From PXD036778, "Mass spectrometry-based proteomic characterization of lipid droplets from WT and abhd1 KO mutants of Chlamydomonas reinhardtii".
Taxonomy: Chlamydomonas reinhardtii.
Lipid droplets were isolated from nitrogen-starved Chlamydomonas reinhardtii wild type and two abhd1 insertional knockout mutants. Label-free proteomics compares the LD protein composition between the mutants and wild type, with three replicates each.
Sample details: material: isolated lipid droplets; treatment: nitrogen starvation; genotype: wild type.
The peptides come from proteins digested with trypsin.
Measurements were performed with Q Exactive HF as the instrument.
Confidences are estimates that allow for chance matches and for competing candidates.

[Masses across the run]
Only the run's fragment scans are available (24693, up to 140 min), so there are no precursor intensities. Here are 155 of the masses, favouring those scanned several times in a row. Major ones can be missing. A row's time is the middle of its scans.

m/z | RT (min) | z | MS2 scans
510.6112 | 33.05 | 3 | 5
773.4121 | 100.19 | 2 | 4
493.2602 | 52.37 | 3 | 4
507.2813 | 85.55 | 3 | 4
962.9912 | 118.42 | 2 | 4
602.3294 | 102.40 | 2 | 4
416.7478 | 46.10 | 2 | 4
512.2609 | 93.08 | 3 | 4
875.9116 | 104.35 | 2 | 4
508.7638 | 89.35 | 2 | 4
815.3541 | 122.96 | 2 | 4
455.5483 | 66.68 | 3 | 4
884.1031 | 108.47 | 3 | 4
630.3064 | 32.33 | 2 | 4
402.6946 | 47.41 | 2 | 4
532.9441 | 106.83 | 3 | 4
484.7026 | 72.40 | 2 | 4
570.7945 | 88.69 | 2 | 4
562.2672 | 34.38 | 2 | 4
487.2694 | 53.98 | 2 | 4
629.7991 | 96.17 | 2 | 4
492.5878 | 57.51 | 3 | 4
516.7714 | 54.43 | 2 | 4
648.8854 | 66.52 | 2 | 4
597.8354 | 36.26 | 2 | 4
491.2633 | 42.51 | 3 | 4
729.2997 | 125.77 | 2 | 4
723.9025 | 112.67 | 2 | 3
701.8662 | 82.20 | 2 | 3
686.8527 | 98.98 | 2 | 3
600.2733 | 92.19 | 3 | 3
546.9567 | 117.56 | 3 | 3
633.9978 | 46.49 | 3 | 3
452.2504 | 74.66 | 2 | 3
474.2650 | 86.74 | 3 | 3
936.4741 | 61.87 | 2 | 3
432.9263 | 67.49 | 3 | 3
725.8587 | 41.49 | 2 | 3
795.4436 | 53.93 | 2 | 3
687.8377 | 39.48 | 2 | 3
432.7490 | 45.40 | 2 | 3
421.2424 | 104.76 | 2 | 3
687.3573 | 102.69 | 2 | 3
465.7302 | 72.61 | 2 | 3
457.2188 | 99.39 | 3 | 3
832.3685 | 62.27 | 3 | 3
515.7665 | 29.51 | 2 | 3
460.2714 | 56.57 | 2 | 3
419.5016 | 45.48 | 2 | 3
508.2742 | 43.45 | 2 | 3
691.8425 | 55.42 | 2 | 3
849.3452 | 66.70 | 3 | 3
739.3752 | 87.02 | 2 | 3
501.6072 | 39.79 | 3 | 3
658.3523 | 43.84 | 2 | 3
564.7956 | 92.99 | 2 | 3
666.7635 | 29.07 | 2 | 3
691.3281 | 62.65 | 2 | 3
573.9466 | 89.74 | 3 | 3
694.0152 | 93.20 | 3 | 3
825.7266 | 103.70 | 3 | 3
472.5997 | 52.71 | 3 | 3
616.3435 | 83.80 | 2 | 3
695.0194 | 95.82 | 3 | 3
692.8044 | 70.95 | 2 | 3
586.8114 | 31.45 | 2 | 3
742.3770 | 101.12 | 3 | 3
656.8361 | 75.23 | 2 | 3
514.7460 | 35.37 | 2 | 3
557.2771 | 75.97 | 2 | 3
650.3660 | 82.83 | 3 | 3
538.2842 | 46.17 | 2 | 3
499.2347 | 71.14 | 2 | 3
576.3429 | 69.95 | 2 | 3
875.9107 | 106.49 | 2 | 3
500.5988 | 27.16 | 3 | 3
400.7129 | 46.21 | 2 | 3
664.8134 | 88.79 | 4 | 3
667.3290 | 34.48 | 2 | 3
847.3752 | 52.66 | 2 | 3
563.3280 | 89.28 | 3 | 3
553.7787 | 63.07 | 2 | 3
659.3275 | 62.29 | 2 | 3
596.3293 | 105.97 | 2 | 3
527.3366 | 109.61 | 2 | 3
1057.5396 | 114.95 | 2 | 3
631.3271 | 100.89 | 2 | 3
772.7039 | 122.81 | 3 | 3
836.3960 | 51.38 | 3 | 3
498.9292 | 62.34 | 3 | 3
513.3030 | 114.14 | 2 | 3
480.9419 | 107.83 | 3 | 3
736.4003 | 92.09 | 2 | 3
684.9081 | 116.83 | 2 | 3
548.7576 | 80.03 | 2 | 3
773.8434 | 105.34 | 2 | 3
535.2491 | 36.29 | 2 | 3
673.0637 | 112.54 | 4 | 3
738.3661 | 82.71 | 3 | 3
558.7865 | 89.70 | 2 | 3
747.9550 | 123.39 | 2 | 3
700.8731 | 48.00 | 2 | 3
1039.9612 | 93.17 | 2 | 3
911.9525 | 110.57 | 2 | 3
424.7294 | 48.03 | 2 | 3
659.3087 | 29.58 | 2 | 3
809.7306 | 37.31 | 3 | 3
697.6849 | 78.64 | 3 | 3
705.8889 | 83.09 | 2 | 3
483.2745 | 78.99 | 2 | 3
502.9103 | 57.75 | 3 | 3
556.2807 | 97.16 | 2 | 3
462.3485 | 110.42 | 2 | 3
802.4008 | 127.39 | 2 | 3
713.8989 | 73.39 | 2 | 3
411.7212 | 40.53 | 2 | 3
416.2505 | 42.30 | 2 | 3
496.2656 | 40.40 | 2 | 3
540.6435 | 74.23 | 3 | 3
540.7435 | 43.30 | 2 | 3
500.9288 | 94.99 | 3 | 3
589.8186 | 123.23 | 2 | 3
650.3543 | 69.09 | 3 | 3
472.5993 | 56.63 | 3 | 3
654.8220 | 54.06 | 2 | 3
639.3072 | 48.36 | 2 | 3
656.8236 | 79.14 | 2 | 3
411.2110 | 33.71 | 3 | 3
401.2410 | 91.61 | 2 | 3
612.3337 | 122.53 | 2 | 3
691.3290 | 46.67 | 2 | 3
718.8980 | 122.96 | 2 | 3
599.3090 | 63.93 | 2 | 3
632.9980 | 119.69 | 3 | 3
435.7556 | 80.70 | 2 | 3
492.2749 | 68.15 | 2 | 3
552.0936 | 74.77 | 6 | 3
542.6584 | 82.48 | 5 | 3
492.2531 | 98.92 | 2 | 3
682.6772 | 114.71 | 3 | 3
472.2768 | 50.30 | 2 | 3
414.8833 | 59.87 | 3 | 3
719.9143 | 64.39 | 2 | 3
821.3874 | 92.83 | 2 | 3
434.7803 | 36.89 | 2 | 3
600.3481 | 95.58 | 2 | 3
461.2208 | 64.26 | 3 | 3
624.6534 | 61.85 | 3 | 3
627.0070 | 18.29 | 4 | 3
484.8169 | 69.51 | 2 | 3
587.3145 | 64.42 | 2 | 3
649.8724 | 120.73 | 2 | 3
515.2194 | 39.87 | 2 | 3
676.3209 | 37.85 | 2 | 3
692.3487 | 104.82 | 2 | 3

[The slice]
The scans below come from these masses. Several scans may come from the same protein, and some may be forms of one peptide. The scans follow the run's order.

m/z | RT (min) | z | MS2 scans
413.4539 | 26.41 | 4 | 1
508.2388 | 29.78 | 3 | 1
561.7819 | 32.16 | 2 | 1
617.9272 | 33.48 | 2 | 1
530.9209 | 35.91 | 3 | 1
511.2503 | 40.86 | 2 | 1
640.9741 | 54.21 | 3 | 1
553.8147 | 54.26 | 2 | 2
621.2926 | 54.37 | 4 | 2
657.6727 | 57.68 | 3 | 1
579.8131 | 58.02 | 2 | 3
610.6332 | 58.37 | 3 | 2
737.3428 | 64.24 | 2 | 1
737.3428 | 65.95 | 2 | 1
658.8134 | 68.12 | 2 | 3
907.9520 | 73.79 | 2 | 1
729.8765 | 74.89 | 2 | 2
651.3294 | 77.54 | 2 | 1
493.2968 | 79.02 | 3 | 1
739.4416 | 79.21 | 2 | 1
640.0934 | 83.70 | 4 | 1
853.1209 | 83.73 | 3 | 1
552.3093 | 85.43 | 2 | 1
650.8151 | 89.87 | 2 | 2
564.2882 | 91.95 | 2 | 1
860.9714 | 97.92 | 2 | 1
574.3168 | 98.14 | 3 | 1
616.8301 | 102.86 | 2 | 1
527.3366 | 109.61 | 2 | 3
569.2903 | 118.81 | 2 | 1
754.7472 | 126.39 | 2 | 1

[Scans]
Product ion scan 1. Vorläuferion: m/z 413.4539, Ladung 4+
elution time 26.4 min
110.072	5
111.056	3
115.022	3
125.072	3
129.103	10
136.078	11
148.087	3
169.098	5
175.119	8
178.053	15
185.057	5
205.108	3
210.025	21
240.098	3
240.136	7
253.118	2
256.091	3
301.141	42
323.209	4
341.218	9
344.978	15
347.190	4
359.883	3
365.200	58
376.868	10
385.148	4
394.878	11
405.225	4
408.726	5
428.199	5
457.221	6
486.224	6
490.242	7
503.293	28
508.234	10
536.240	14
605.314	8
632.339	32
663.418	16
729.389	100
Fragment annotation:
ion	m/z
y(1)+	175.119
y(4)+	503.293
y(5)+	632.339
y(6)+	729.389
y(6)++	365.200
y(13)+++	508.234
b(4)+	536.240
int(AP)	169.098
Imm-Y	136.078
Proposed sequence: KYDEIDSAPEEKAR, good, 90%

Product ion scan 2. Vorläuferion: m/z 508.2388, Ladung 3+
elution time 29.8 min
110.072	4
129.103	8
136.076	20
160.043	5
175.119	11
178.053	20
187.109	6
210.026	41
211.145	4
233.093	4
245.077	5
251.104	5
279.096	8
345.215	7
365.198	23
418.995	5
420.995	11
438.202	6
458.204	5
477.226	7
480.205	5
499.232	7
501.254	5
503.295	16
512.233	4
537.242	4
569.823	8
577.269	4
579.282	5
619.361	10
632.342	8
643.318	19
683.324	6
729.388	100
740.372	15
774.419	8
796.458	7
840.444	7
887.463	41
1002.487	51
Relative to scan 1, this peptide measures about 128.09 Da lighter. Shared peaks include scan 1's y(1)+, y(4)+, y(5)+, y(6)+ and y(6)++.
Fragment annotation:
ion	m/z
y(1)+	175.119
y(4)+	503.295
y(5)+	632.342
y(6)+	729.388
y(6)++	365.198
y(8)+	887.463
y(9)+	1002.487
b(2)+	279.096
a(2)+	251.104
int(DE)	245.077
Imm-Y	136.076
Proposed sequence: YDEIDSAPEEKAR, firm, 99%

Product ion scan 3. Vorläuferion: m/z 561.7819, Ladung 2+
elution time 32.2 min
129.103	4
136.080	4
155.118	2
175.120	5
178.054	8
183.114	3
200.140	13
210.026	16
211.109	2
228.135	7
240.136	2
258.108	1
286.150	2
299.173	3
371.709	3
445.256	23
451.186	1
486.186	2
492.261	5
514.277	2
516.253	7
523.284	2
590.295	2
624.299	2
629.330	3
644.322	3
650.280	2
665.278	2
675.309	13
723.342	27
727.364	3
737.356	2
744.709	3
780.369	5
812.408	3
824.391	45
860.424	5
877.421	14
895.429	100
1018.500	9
Fragment annotation:
ion	m/z
y(1)+	175.120
y(4)+	445.256
y(6)+	723.342
y(7)+	824.391
y(8)+	895.429
b(2)+	228.135
b(3)+	299.173
y(2)-NH3+	286.150
y(8)-H2O+	877.421
b(2)-NH3+	211.109
a(2)+	200.140
int(DAA)	258.108
int(ATYD)	451.186
Proposed sequence: NLATYDAAQR, firm, 99%

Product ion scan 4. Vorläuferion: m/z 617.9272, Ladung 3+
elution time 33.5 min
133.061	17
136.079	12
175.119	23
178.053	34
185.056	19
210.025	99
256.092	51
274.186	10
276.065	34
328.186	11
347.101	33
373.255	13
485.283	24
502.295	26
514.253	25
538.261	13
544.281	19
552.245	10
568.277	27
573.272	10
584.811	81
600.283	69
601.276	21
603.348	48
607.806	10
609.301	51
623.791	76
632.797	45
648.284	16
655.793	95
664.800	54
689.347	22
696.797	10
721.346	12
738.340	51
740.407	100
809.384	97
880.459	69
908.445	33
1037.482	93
Fragment annotation:
ion	m/z
y(1)+	175.119
y(2)+	274.186
y(3)+	373.255
y(4)+	502.295
y(5)+	603.348
y(6)+	740.407
y(12)++	696.797
b(2)+	276.065
b(3)+	347.101
y(8)-CH4SO+	880.459
y(12)-CH4SO++	664.800
Proposed sequence: DC[Carbamidomethyl]AIEGDM[Oxidation]GM[Oxidation]HTEVVR, firm, 99%

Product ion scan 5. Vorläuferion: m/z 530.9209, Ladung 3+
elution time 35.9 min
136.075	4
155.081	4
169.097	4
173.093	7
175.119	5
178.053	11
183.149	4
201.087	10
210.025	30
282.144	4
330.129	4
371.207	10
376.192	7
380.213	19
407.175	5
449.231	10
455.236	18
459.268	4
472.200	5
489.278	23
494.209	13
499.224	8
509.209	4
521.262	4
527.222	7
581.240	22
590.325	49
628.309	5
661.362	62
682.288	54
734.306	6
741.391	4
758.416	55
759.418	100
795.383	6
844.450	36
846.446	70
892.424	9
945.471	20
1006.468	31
Fragment annotation:
ion	m/z
y(4)+	407.175
y(5)+	494.209
y(6)+	581.240
y(7)+	682.288
y(8)+	795.383
y(9)+	892.424
y(11)+	1006.468
b(2)+	201.087
b(3)+	330.129
b(5)+	472.200
a(2)+	173.093
Proposed sequence: AEEAAIGGPITSSGGHH, firm, 99%

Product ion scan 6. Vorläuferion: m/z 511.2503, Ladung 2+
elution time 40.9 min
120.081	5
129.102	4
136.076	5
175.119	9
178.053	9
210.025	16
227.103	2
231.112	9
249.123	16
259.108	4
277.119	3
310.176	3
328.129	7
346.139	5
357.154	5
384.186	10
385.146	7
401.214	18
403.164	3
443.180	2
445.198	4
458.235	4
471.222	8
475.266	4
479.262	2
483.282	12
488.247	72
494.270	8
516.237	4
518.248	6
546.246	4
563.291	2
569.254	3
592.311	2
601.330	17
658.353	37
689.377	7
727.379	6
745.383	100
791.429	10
Fragment annotation:
ion	m/z
y(1)+	175.119
y(3)+	401.214
y(4)+	488.247
y(5)+	601.330
y(6)+	658.353
y(7)+	745.383
b(2)+	277.119
y(3)-NH3+	384.186
y(4)-NH3+	471.222
y(7)-H2O+	727.379
b(2)-H2O+	259.108
b(3)-H2O+	346.139
b(4)-H2O+	403.164
a(2)+	249.123
int(PE)	227.103
Imm-F	120.081
Proposed sequence: EFSGISPER, firm, 99%

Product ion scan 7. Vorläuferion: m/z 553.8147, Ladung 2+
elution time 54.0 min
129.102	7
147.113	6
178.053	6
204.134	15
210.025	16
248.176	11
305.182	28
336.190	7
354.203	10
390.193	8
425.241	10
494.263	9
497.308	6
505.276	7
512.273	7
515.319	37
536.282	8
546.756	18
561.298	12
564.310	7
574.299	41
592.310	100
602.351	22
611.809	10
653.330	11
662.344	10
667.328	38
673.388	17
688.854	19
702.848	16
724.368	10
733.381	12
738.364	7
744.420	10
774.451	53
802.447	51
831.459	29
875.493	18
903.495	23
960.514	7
Fragment annotation: no assignments
Proposed sequence: not identified

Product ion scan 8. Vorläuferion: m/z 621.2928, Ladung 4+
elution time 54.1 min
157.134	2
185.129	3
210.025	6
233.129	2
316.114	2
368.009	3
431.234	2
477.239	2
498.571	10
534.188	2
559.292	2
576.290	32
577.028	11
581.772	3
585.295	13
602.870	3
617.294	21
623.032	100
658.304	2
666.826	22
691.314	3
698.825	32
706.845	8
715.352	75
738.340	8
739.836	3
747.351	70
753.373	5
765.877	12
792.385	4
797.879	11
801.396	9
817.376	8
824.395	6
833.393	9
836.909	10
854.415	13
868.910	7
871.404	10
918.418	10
Fragment annotation:
ion	m/z
y(4)+	576.290
y(5)+	691.314
y(9)++	581.772
y(11)++	698.825
y(12)++	747.351
y(12)+++	498.571
y(13)++	797.879
y(14)++	833.393
y(15)++	868.910
b(2)+	185.129
b(4)+	431.234
b(6)+	617.294
b(8)+	817.376
y(7)-CH4SO+	871.404
y(11)-CH4SO++	666.826
y(12)-CH4SO++	715.352
y(12)-H2O++	738.340
y(13)-CH4SO++	765.877
y(14)-CH4SO++	801.396
y(14)-H2O++	824.395
y(15)-CH4SO++	836.909
b(8)-CH4SO+	753.373
a(2)+	157.134
int(ADE)	316.114
Proposed sequence: ALVM[Oxidation]ADEAATPYAARPM[Oxidation]DHYTR, firm, 99%

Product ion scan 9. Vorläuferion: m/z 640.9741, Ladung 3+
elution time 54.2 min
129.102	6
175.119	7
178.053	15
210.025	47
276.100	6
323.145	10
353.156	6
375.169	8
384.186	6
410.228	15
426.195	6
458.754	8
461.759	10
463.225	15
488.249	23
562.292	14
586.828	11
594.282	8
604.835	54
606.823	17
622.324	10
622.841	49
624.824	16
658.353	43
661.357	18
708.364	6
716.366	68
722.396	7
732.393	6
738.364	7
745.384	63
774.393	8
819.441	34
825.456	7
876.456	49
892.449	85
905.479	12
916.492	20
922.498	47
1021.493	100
Compared with scan 6, this peptide measures about 899.41 Da heavier. Recurring here: that scan's y(1)+, y(4)+, y(6)+ and y(7)+.
Fragment annotation:
ion	m/z
y(1)+	175.119
y(4)+	488.249
y(6)+	658.353
y(7)+	745.384
y(8)+	892.449
y(9)+	1021.493
y(13)++	716.366
b(2)+	276.100
b(3)+	375.169
y(3)-NH3+	384.186
b(4)-CH4SO+	426.195
Proposed sequence: M[Oxidation]QVDPANKEFSGISPER, firm, 99%

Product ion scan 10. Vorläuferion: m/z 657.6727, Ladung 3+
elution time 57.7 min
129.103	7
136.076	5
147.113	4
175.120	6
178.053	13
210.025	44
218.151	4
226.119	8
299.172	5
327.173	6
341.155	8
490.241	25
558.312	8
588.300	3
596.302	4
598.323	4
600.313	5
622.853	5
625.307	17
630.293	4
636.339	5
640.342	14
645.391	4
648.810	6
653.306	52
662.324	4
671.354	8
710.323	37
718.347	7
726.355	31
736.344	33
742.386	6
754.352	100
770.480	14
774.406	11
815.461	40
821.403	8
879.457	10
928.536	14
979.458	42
Fragment annotation:
ion	m/z
y(1)+	147.113
y(2)+	218.151
y(6)+	645.391
y(8)+	879.457
b(4)+	490.241
b(5)+	653.306
b(6)+	754.352
b(8)+	979.458
y(1)-H2O+	129.103
y(7)-H2O+	774.406
y(8)-CH4SO+	815.461
b(6)-H2O+	736.344
a(5)+	625.307
a(6)+	726.355
precursor-CH4SO+++	636.339
int(PQ)	226.119
Imm-Y	136.076
Proposed sequence: RDFAYTPQISM[Oxidation]KDAIAK, firm, 99%

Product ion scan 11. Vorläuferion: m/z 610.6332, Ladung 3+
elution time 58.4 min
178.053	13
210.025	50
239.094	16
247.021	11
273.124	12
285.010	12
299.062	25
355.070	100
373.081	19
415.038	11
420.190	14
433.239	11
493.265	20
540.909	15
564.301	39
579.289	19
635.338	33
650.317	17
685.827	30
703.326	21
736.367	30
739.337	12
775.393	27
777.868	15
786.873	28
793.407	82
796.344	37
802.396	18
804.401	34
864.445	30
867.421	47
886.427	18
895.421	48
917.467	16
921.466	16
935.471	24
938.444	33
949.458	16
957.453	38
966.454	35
Fragment annotation:
ion	m/z
y(5)+	493.265
y(6)+	564.301
y(7)+	635.338
y(9)+	793.407
y(10)+	864.445
y(11)+	935.471
y(15)++	650.317
y(16)++	685.827
y(17)++	736.367
y(18)++	786.873
b(8)+	739.337
b(9)+	796.344
b(10)+	895.421
b(11)+	966.454
y(9)-H2O+	775.393
y(11)-H2O+	917.467
y(18)-H2O++	777.868
a(10)+	867.421
Proposed sequence: SGITTAADGVAAGTAATASSK plus a sodium ion in place of a proton (+21.982 Da), site not determined, good, 90%

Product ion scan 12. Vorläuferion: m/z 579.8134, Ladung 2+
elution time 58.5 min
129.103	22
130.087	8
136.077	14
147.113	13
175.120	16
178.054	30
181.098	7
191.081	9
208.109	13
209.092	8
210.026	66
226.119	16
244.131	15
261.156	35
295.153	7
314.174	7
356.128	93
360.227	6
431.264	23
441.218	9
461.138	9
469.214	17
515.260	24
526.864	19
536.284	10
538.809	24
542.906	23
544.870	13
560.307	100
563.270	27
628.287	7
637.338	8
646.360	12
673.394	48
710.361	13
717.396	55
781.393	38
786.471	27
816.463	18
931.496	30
Fragment annotation:
ion	m/z
y(1)+	147.113
y(2)+	261.156
y(3)+	360.227
y(4)+	431.264
y(5)+	560.307
y(6)+	673.394
y(7)+	786.471
b(2)+	226.119
y(1)-H2O+	129.103
y(1)-NH3+	130.087
y(2)-NH3+	244.131
b(2)-H2O+	208.109
b(2)-NH3+	209.092
b(3)-NH3+	356.128
b(4)-NH3+	469.214
b(6)-H2O+	710.361
b(7)-H2O+	781.393
int(LEA)	314.174
Proposed sequence: QPM[Oxidation]LLEAVNK, firm, 99%

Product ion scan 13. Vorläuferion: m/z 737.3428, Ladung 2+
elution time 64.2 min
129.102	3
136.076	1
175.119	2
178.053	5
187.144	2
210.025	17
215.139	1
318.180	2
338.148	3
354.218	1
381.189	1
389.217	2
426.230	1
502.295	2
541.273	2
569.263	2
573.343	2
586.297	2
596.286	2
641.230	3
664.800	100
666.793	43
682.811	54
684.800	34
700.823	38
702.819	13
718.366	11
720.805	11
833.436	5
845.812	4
Fragment annotation:
ion	m/z
y(3)+	318.180
y(4)+	389.217
y(5)+	502.295
y(6)+	573.343
y(11)++	596.286
b(6)+	641.230
y(1)-H2O+	129.102
Proposed sequence: [Gln->pyro-Glu]-QGNPNM[Oxidation]IM[Oxidation]ALAGNK, good, 90%

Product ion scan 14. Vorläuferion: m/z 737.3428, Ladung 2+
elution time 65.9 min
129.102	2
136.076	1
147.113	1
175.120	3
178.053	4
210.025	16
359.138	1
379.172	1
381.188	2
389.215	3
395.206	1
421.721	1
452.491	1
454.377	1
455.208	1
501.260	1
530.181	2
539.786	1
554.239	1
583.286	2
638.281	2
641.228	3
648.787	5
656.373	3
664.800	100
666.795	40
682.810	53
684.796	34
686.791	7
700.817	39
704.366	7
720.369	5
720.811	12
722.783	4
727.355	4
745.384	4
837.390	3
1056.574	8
Fragment annotation:
ion	m/z
y(1)+	147.113
y(4)+	389.215
y(7)+	720.369
b(6)+	641.228
y(1)-H2O+	129.102
y(7)-CH4SO+	656.373
Proposed sequence: [Gln->pyro-Glu]-QGNPNM[Oxidation]IM[Oxidation]ALAGNK, good, 90%

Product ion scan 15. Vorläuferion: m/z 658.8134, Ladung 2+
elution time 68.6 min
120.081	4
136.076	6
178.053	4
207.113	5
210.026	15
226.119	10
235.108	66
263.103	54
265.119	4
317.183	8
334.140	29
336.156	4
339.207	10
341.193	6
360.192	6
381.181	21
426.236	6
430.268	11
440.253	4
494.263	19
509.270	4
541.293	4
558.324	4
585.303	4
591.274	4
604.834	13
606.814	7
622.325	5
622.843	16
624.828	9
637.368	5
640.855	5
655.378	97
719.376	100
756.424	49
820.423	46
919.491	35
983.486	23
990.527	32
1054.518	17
Fragment annotation:
ion	m/z
y(3)+	381.181
y(4)+	494.263
y(5)+	622.325
y(6)+	719.376
y(6)++	360.192
y(7)+	820.423
y(8)+	983.486
y(9)+	1054.518
b(2)+	263.103
b(3)+	334.140
y(3)-CH4SO+	317.183
y(4)-CH4SO+	430.268
y(5)-CH4SO+	558.324
y(6)-CH4SO+	655.378
y(7)-CH4SO+	756.424
y(8)-CH4SO+	919.491
y(9)-CH4SO+	990.527
a(2)+	235.108
int(PQ)	226.119
int(YT)	265.119
int(AYT)	336.156
int(PQIS)	426.236
int(TPQI)	440.253
Imm-F	120.081
Imm-Y	136.076
Proposed sequence: DFAYTPQISM[Oxidation]K, firm, 99%

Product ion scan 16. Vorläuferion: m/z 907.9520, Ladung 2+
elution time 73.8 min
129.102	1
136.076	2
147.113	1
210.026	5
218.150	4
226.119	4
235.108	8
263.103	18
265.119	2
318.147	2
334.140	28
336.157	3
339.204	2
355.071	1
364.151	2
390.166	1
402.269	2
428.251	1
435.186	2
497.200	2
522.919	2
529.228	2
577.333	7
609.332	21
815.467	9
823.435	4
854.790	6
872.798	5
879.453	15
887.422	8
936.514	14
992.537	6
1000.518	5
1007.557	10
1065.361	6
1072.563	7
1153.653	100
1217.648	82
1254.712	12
Against scan 10, this peptide measures about 156.11 Da lighter. Recurring here: that scan's y(1)+, y(2)+ and y(8)+. Moved by the same mass: that scan's b(4)+ to 334.140 (b(3)+ here), b(5)+ to 497.200 (b(4)+ here).
Fragment annotation:
ion	m/z
y(1)+	147.113
y(2)+	218.150
y(4)+	402.269
y(8)+	879.453
y(9)+	992.537
y(11)+	1217.648
y(11)++	609.332
b(2)+	263.103
b(3)+	334.140
b(4)+	497.200
y(1)-H2O+	129.102
y(11)-CH4SO+	1153.653
y(11)-CH4SO++	577.333
a(2)+	235.108
int(PQ)	226.119
int(YT)	265.119
int(AYT)	336.157
int(PQI)	339.204
int(KDAI)	428.251
Imm-Y	136.076
Proposed sequence: DFAYTPQISM[Oxidation]KDAIAK, firm, 99%

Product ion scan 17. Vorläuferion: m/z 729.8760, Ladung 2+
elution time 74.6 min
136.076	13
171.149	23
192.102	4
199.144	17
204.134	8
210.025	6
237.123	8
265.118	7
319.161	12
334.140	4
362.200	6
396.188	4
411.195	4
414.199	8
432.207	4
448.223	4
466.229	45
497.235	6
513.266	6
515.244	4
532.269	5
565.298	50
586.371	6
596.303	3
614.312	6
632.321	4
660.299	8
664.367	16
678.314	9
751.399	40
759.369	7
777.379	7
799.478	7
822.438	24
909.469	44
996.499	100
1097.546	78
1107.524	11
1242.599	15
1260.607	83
Fragment annotation:
ion	m/z
y(2)+	204.134
y(3)+	319.161
y(4)+	466.229
y(5)+	565.298
y(6)+	664.367
y(7)+	751.399
y(8)+	822.438
y(9)+	909.469
y(10)+	996.499
y(11)+	1097.546
y(12)+	1260.607
b(2)+	199.144
y(4)-H2O+	448.223
y(12)-H2O+	1242.599
b(8)-H2O+	777.379
a(2)+	171.149
int(YT-CO)	237.123
int(YT)	265.118
Imm-Y	136.076
Proposed sequence: VVYTSSASVVFDGK, firm, 99%

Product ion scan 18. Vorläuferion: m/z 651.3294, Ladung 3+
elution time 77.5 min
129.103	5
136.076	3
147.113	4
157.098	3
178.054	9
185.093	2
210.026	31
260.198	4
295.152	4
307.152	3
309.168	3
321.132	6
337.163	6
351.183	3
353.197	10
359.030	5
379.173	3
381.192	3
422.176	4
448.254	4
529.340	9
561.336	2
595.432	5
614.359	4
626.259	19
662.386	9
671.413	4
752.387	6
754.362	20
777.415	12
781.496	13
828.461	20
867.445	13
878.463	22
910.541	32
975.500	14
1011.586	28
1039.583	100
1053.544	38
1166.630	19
Fragment annotation:
ion	m/z
y(1)+	147.113
y(3)+	422.176
y(5)+	626.259
y(6)+	754.362
y(7)+	867.445
y(9)+	1053.544
y(10)+	1166.630
y(13)++	752.387
b(2)+	185.093
y(1)-H2O+	129.103
a(2)+	157.098
Imm-Y	136.076
Proposed sequence: SPTYAEHLSVIKGFC[Carbamidomethyl]DK, good, 90%

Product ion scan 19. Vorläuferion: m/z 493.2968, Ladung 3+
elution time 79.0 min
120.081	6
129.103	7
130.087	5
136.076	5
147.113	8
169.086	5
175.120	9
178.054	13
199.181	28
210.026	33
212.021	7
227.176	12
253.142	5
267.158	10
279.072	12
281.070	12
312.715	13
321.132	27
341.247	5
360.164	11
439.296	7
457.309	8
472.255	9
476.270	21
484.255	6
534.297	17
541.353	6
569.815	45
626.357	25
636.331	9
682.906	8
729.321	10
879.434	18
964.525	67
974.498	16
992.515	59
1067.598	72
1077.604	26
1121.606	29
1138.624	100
Fragment annotation:
ion	m/z
y(1)+	147.113
y(9)++	534.297
y(10)+	1138.624
y(10)++	569.815
y(11)++	626.357
y(12)++	682.906
b(2)+	227.176
y(1)-H2O+	129.103
y(1)-NH3+	130.087
y(10)-NH3+	1121.606
a(2)+	199.181
Imm-F	120.081
Proposed sequence: ILIATTNRTFSIK, good, 90%

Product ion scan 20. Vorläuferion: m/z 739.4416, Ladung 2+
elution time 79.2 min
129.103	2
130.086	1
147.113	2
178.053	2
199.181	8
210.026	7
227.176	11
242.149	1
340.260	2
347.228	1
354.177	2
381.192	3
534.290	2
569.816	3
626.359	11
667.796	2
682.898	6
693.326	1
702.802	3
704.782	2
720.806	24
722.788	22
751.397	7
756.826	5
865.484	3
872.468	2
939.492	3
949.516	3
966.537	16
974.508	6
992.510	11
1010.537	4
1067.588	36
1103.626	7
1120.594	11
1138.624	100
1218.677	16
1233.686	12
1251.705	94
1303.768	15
Same neutral mass as scan 19, in a different charge state and at about the same time. Recurring here: scan 19's b(2)+, y(1)+, y(9)++, y(10)+, y(10)++, y(11)++ and y(12)++.
Fragment annotation:
ion	m/z
y(1)+	147.113
y(3)+	347.228
y(7)+	865.484
y(8)+	966.537
y(9)+	1067.588
y(9)++	534.290
y(10)+	1138.624
y(10)++	569.816
y(11)+	1251.705
y(11)++	626.359
y(12)++	682.898
b(2)+	227.176
b(3)+	340.260
b(11)+	1218.677
y(1)-H2O+	129.103
y(1)-NH3+	130.086
y(8)-NH3+	949.516
y(11)-H2O+	1233.686
a(2)+	199.181
Proposed sequence: ILIATTNRTFSIK, firm, 99%

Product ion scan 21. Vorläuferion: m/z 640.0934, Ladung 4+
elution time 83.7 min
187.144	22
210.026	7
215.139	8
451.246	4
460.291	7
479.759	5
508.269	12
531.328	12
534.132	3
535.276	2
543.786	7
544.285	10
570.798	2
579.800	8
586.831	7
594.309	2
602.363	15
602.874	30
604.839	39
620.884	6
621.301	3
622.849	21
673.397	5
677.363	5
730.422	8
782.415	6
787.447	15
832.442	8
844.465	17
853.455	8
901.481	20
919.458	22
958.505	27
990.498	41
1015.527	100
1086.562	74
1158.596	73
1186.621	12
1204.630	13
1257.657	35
Fragment annotation:
ion	m/z
y(5)+	460.291
y(6)+	531.328
y(7)+	602.363
y(8)+	673.397
y(9)+	730.422
y(10)+	787.447
y(11)+	844.465
y(12)+	901.481
y(12)++	451.246
y(13)+	958.505
y(13)++	479.759
y(14)+	1015.527
y(14)++	508.269
y(15)+	1086.562
y(15)++	543.786
y(18)++	677.363
b(2)+	215.139
b(12)+	1204.630
y(15)-NH3++	535.276
b(12)-H2O+	1186.621
b(12)-NH3++	594.309
a(2)+	187.144
Proposed sequence: TLASFASLRADAPAVAGGGGGGAAAGAGKK, good, 90%

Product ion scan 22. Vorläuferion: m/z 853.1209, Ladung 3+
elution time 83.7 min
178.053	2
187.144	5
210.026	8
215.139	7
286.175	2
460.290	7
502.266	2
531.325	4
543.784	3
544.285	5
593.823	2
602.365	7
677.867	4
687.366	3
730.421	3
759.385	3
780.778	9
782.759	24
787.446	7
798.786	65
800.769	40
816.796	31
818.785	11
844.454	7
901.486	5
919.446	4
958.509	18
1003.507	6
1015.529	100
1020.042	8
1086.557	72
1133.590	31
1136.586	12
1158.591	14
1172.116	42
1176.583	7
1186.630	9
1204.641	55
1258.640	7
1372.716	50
Same neutral mass as scan 21, in a different charge state and at about the same time. Recurring here: that scan's y(9)+, y(10)+, y(11)+, y(12)+, y(13)+, y(14)+, y(15)+ and y(15)++.
Fragment annotation:
ion	m/z
y(5)+	460.290
y(6)+	531.325
y(7)+	602.365
y(9)+	730.421
y(10)+	787.446
y(11)+	844.454
y(12)+	901.486
y(13)+	958.509
y(14)+	1015.529
y(15)+	1086.557
y(15)++	543.784
y(27)++	1136.586
y(28)++	1172.116
b(2)+	215.139
b(3)+	286.175
b(11)+	1133.590
b(12)+	1204.641
b(14)+	1372.716
b(5)-H2O+	502.266
b(12)-H2O+	1186.630
b(12)-H2O++	593.823
b(14)-H2O++	677.867
a(2)+	187.144
Proposed sequence: TLASFASLRADAPAVAGGGGGGAAAGAGKK, firm, 99%

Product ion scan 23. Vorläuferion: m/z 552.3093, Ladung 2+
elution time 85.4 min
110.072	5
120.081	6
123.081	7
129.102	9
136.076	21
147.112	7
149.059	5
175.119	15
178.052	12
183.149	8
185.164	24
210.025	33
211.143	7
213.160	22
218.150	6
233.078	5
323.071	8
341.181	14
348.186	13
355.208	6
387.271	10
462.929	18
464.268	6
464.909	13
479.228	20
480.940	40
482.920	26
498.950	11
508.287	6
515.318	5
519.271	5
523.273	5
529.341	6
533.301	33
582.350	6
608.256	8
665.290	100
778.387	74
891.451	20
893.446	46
Fragment annotation:
ion	m/z
y(1)+	147.112
y(4)+	348.186
y(5)+	479.228
y(7)+	665.290
y(9)+	891.451
b(2)+	213.160
y(1)-H2O+	129.102
a(2)+	185.164
Proposed sequence: LVLLGEMGSGK, firm, 99%

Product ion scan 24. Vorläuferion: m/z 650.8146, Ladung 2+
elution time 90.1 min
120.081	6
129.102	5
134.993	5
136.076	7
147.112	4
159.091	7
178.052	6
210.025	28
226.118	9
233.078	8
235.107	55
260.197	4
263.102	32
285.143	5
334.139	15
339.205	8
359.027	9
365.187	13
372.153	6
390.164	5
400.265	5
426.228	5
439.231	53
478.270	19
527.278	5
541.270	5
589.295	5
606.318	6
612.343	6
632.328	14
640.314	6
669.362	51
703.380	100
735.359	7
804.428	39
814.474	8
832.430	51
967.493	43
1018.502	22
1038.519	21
Against scan 15, this peptide measures about 16.00 Da lighter. Shared peaks include that scan's b(2)+ and b(3)+. Shifted by that mass: scan 15's y(3)+ to 365.187, y(4)+ to 478.270, y(5)+ to 606.318, y(6)+ to 703.380, y(7)+ to 804.428.
Fragment annotation:
ion	m/z
y(1)+	147.112
y(3)+	365.187
y(4)+	478.270
y(5)+	606.318
y(6)+	703.380
y(7)+	804.428
y(8)+	967.493
y(9)+	1038.519
b(2)+	263.102
b(3)+	334.139
y(1)-H2O+	129.102
y(5)-NH3+	589.295
a(2)+	235.107
int(PQ)	226.118
int(PQI)	339.205
Imm-F	120.081
Imm-Y	136.076
Proposed sequence: DFAYTPQISMK, firm, 99%

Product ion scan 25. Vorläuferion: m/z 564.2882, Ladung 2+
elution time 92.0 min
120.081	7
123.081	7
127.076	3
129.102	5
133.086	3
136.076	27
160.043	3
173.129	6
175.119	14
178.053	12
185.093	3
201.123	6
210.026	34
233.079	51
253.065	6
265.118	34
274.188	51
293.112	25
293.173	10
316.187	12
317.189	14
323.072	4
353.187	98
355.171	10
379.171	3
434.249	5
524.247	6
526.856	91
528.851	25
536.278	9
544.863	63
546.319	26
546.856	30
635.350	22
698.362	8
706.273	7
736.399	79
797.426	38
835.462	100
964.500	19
Fragment annotation:
ion	m/z
y(1)+	175.119
y(2)+	274.188
y(4)+	536.278
y(5)+	635.350
y(6)+	736.399
y(7)+	835.462
y(8)+	964.500
b(2)+	293.112
a(2)+	265.118
Imm-F	120.081
Imm-Y	136.076
Proposed sequence: YEVTVFDVR, firm, 99%

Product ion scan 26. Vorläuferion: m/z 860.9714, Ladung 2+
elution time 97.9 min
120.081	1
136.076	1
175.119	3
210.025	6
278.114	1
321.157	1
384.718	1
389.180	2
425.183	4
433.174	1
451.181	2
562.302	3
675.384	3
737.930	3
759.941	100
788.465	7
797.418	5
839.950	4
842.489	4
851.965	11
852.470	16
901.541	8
Fragment annotation:
ion	m/z
y(1)+	175.119
y(5)+	562.302
y(6)+	675.384
y(7)+	788.465
y(8)+	901.541
y(13)++	759.941
b(4)+	451.181
b(4)-H2O+	433.174
precursor-H2O++	851.965
precursor-NH3++	852.470
Imm-F	120.081
Proposed sequence: SDFTVNRILIATTNR, firm, 99%

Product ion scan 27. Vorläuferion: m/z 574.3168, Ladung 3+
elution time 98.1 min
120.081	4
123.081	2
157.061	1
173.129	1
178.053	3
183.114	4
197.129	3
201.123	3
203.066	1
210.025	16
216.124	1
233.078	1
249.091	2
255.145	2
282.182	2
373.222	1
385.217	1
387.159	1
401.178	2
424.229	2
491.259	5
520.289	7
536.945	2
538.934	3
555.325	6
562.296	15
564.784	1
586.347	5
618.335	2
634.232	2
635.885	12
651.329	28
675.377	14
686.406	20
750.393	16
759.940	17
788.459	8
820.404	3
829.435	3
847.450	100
Same neutral mass as scan 26, at another charge and at about the same time. Recurring here: that scan's y(5)+, y(6)+, y(7)+ and y(13)++.
Fragment annotation:
ion	m/z
y(4)+	491.259
y(5)+	562.296
y(6)+	675.377
y(7)+	788.459
y(10)++	586.347
y(11)++	635.885
y(12)++	686.406
y(13)++	759.940
b(2)+	203.066
b(7)+	820.404
Imm-F	120.081
Proposed sequence: SDFTVNRILIATTNR, firm, 99%

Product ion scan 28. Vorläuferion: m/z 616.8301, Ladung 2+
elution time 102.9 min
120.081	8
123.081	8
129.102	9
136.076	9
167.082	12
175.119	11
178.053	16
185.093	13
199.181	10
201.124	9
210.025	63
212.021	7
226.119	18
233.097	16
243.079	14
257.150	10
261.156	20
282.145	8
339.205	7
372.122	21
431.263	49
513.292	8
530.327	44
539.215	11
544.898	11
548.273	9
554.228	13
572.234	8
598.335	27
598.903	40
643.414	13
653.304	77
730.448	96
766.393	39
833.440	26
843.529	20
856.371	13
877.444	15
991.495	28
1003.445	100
Fragment annotation:
ion	m/z
y(2)+	261.156
y(4)+	431.263
y(5)+	530.327
y(6)+	643.414
y(7)+	730.448
y(8)+	843.529
y(1)-H2O+	129.102
b(2)-H2O+	243.079
b(3)-H2O+	372.122
b(5)-H2O+	572.234
a(2)+	233.097
Proposed sequence: EMELSLVGLNK, firm, 99%

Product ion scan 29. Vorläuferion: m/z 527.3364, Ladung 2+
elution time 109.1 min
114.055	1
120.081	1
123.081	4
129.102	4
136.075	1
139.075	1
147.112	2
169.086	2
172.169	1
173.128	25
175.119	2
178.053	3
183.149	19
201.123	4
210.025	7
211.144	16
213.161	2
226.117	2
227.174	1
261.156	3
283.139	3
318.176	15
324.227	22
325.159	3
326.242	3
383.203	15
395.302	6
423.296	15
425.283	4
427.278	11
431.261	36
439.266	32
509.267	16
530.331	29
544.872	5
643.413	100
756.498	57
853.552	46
Fragment annotation:
ion	m/z
y(1)+	147.112
y(2)+	261.156
y(3)+	318.176
y(4)+	431.261
y(5)+	530.331
y(6)+	643.413
y(7)+	756.498
y(8)+	853.552
y(8)++	427.278
b(2)+	201.123
y(1)-H2O+	129.102
a(2)+	173.128
int(IP-CO)	183.149
int(IP)	211.144
int(LV)	213.161
int(LL)	227.174
int(IPL)	324.227
int(LLV)	326.242
int(PLLV)	423.296
Proposed sequence: SIPLLVLGNK, firm, 99%

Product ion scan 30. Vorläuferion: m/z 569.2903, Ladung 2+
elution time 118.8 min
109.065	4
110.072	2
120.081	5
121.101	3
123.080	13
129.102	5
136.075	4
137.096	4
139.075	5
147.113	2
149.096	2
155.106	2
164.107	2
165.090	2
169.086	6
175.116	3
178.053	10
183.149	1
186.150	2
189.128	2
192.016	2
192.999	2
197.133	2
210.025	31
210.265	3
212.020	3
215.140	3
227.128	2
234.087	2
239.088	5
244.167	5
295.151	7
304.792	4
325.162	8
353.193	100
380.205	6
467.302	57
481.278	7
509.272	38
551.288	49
Fragment annotation: no assignments
Proposed sequence: no reliable match

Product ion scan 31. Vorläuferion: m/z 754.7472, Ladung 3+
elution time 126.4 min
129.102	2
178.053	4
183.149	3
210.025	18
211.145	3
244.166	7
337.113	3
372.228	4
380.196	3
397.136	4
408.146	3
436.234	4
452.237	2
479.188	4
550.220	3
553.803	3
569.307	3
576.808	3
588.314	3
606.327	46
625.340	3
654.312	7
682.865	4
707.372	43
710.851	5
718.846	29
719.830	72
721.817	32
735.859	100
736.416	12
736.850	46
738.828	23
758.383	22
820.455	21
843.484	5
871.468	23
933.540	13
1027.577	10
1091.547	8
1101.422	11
Fragment annotation:
ion	m/z
y(6)+	606.327
y(7)+	707.372
y(8)+	820.455
y(9)+	933.540
b(6)+	758.383
b(7)+	871.468
b(7)++	436.234
y(1)-H2O+	129.102
y(6)-H2O+	588.314
Proposed sequence: VM[Dioxidation]RPLELM[Oxidation]TPLLITPGFTGK, speculative, 35% or another sequence or form, fair, 65%

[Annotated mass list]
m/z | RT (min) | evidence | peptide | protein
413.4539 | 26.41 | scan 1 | KYDEIDSAPEEKAR | tufA
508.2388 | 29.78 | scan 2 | YDEIDSAPEEKAR | tufA
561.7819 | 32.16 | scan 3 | NLATYDAAQR | Uncharacterized protein (A0A2K3DYZ8)
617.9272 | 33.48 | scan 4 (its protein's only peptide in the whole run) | DC[Carbamidomethyl]AIEGDM[Oxidation]GM[Oxidation]HTEVVR | cox3 (rests on one peptide)
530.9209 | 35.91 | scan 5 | AEEAAIGGPITSSGGHH | Uncharacterized protein (A0A2K3DYZ8)
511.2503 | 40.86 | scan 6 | EFSGISPER | Dolichyl-diphosphooligosaccharide--protein glycosyltransferase subunit DAD1 (A8I3Q3)
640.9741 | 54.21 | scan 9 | M[Oxidation]QVDPANKEFSGISPER | Dolichyl-diphosphooligosaccharide--protein glycosyltransferase subunit DAD1 (A8I3Q3)
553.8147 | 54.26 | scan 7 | not assigned | -
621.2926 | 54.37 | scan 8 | ALVM[Oxidation]ADEAATPYAARPM[Oxidation]DHYTR | 3-beta hydroxysteroid dehydrogenase/isomerase domain-containing protein (A8J664)
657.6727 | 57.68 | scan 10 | RDFAYTPQISM[Oxidation]KDAIAK | 3-beta hydroxysteroid dehydrogenase/isomerase domain-containing protein (A8J664)
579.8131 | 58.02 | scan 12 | QPM[Oxidation]LLEAVNK | Peroxisomal biogenesis factor 11 (A0A2K3DMT5)
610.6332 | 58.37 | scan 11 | SGITTAADGVAAGTAATASSK with a sodium ion in place of a proton (+21.982 Da); the site is not settled | 3-beta hydroxysteroid dehydrogenase/isomerase domain-containing protein (A8J664)
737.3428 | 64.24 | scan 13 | [Gln->pyro-Glu]-QGNPNM[Oxidation]IM[Oxidation]ALAGNK | Uncharacterized protein (A8J6A0)
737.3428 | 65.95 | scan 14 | [Gln->pyro-Glu]-QGNPNM[Oxidation]IM[Oxidation]ALAGNK | Uncharacterized protein (A8J6A0)
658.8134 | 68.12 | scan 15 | DFAYTPQISM[Oxidation]K | 3-beta hydroxysteroid dehydrogenase/isomerase domain-containing protein (A8J664)
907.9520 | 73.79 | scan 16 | DFAYTPQISM[Oxidation]KDAIAK | 3-beta hydroxysteroid dehydrogenase/isomerase domain-containing protein (A8J664)
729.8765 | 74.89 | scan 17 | VVYTSSASVVFDGK | 3-beta hydroxysteroid dehydrogenase/isomerase domain-containing protein (A8J664)
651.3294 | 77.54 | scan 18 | SPTYAEHLSVIKGFC[Carbamidomethyl]DK | Peroxisomal biogenesis factor 11 (A0A2K3DMT5)
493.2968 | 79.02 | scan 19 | ILIATTNRTFSIK | 3-beta hydroxysteroid dehydrogenase/isomerase domain-containing protein (A8J664)
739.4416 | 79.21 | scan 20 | ILIATTNRTFSIK | 3-beta hydroxysteroid dehydrogenase/isomerase domain-containing protein (A8J664)
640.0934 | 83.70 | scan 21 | TLASFASLRADAPAVAGGGGGGAAAGAGKK | 3-beta hydroxysteroid dehydrogenase/isomerase domain-containing protein (A8J664)
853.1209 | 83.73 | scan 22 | TLASFASLRADAPAVAGGGGGGAAAGAGKK | 3-beta hydroxysteroid dehydrogenase/isomerase domain-containing protein (A8J664)
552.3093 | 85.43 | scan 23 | LVLLGEMGSGK | Uncharacterized protein (A8J6A0)
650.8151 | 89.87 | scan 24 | DFAYTPQISMK | 3-beta hydroxysteroid dehydrogenase/isomerase domain-containing protein (A8J664)
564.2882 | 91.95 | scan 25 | YEVTVFDVR | 3-beta hydroxysteroid dehydrogenase/isomerase domain-containing protein (A8J664)
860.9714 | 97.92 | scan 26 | SDFTVNRILIATTNR | 3-beta hydroxysteroid dehydrogenase/isomerase domain-containing protein (A8J664)
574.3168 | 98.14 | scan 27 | SDFTVNRILIATTNR | 3-beta hydroxysteroid dehydrogenase/isomerase domain-containing protein (A8J664)
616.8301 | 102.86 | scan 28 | EMELSLVGLNK | Uncharacterized protein (A8IR89)
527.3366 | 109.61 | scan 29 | SIPLLVLGNK | Uncharacterized protein (A8IR89)
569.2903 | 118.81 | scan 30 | not assigned | -
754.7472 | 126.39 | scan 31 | VM[Dioxidation]RPLELM[Oxidation]TPLLITPGFTGK (only a guess) | Peroxisomal biogenesis factor 11 (A0A2K3DMT5), if the peptide is right

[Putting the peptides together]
- Scans 1 and 2: 2 peptides of Elongation factor Tu, chloroplastic (tufA, P17746). These scans cover residues 46-59 of its 418 residues.
- Scans 3 and 5: 2 peptides of Uncharacterized protein (CHLRE_03g206450v5, A0A2K3DYZ8). These scans cover residues 36-45 and 48-64 of its 64 residues.
- Scans 6 and 9: 2 peptides of Dolichyl-diphosphooligosaccharide--protein glycosyltransferase subunit DAD1 (CHLRE_02g108400v5, A8I3Q3). These scans cover residues 71-87 of its 108 residues.
- Scans 8, 10, 11, 15, 16, 17, 19, 20, 21, 22, 24, 25, 26 and 27: 10 peptides of 3-beta hydroxysteroid dehydrogenase/isomerase domain-containing protein (CHLRE_12g518650v5, A8J664). These scans cover residues 6-26, 54-62, 135-170, 330-349 and 353-399 of its 401 residues.
- Scans 12 and 18: 2 peptides of Peroxisomal biogenesis factor 11 (CHLRE_06g263300v5, A0A2K3DMT5). These scans cover residues 2-18 and 80-89 of its 234 residues. Scan 31 may belong here too.
- Scans 13, 14 and 23: 2 peptides of Uncharacterized protein (CHLRE_12g517400v5, A8J6A0). These scans cover residues 16-26 and 112-125 of its 202 residues.
- Scans 28 and 29: 2 peptides of Uncharacterized protein (CHLRE_17g708250v5, A8IR89). These scans cover residues 26-36 and 128-137 of its 189 residues.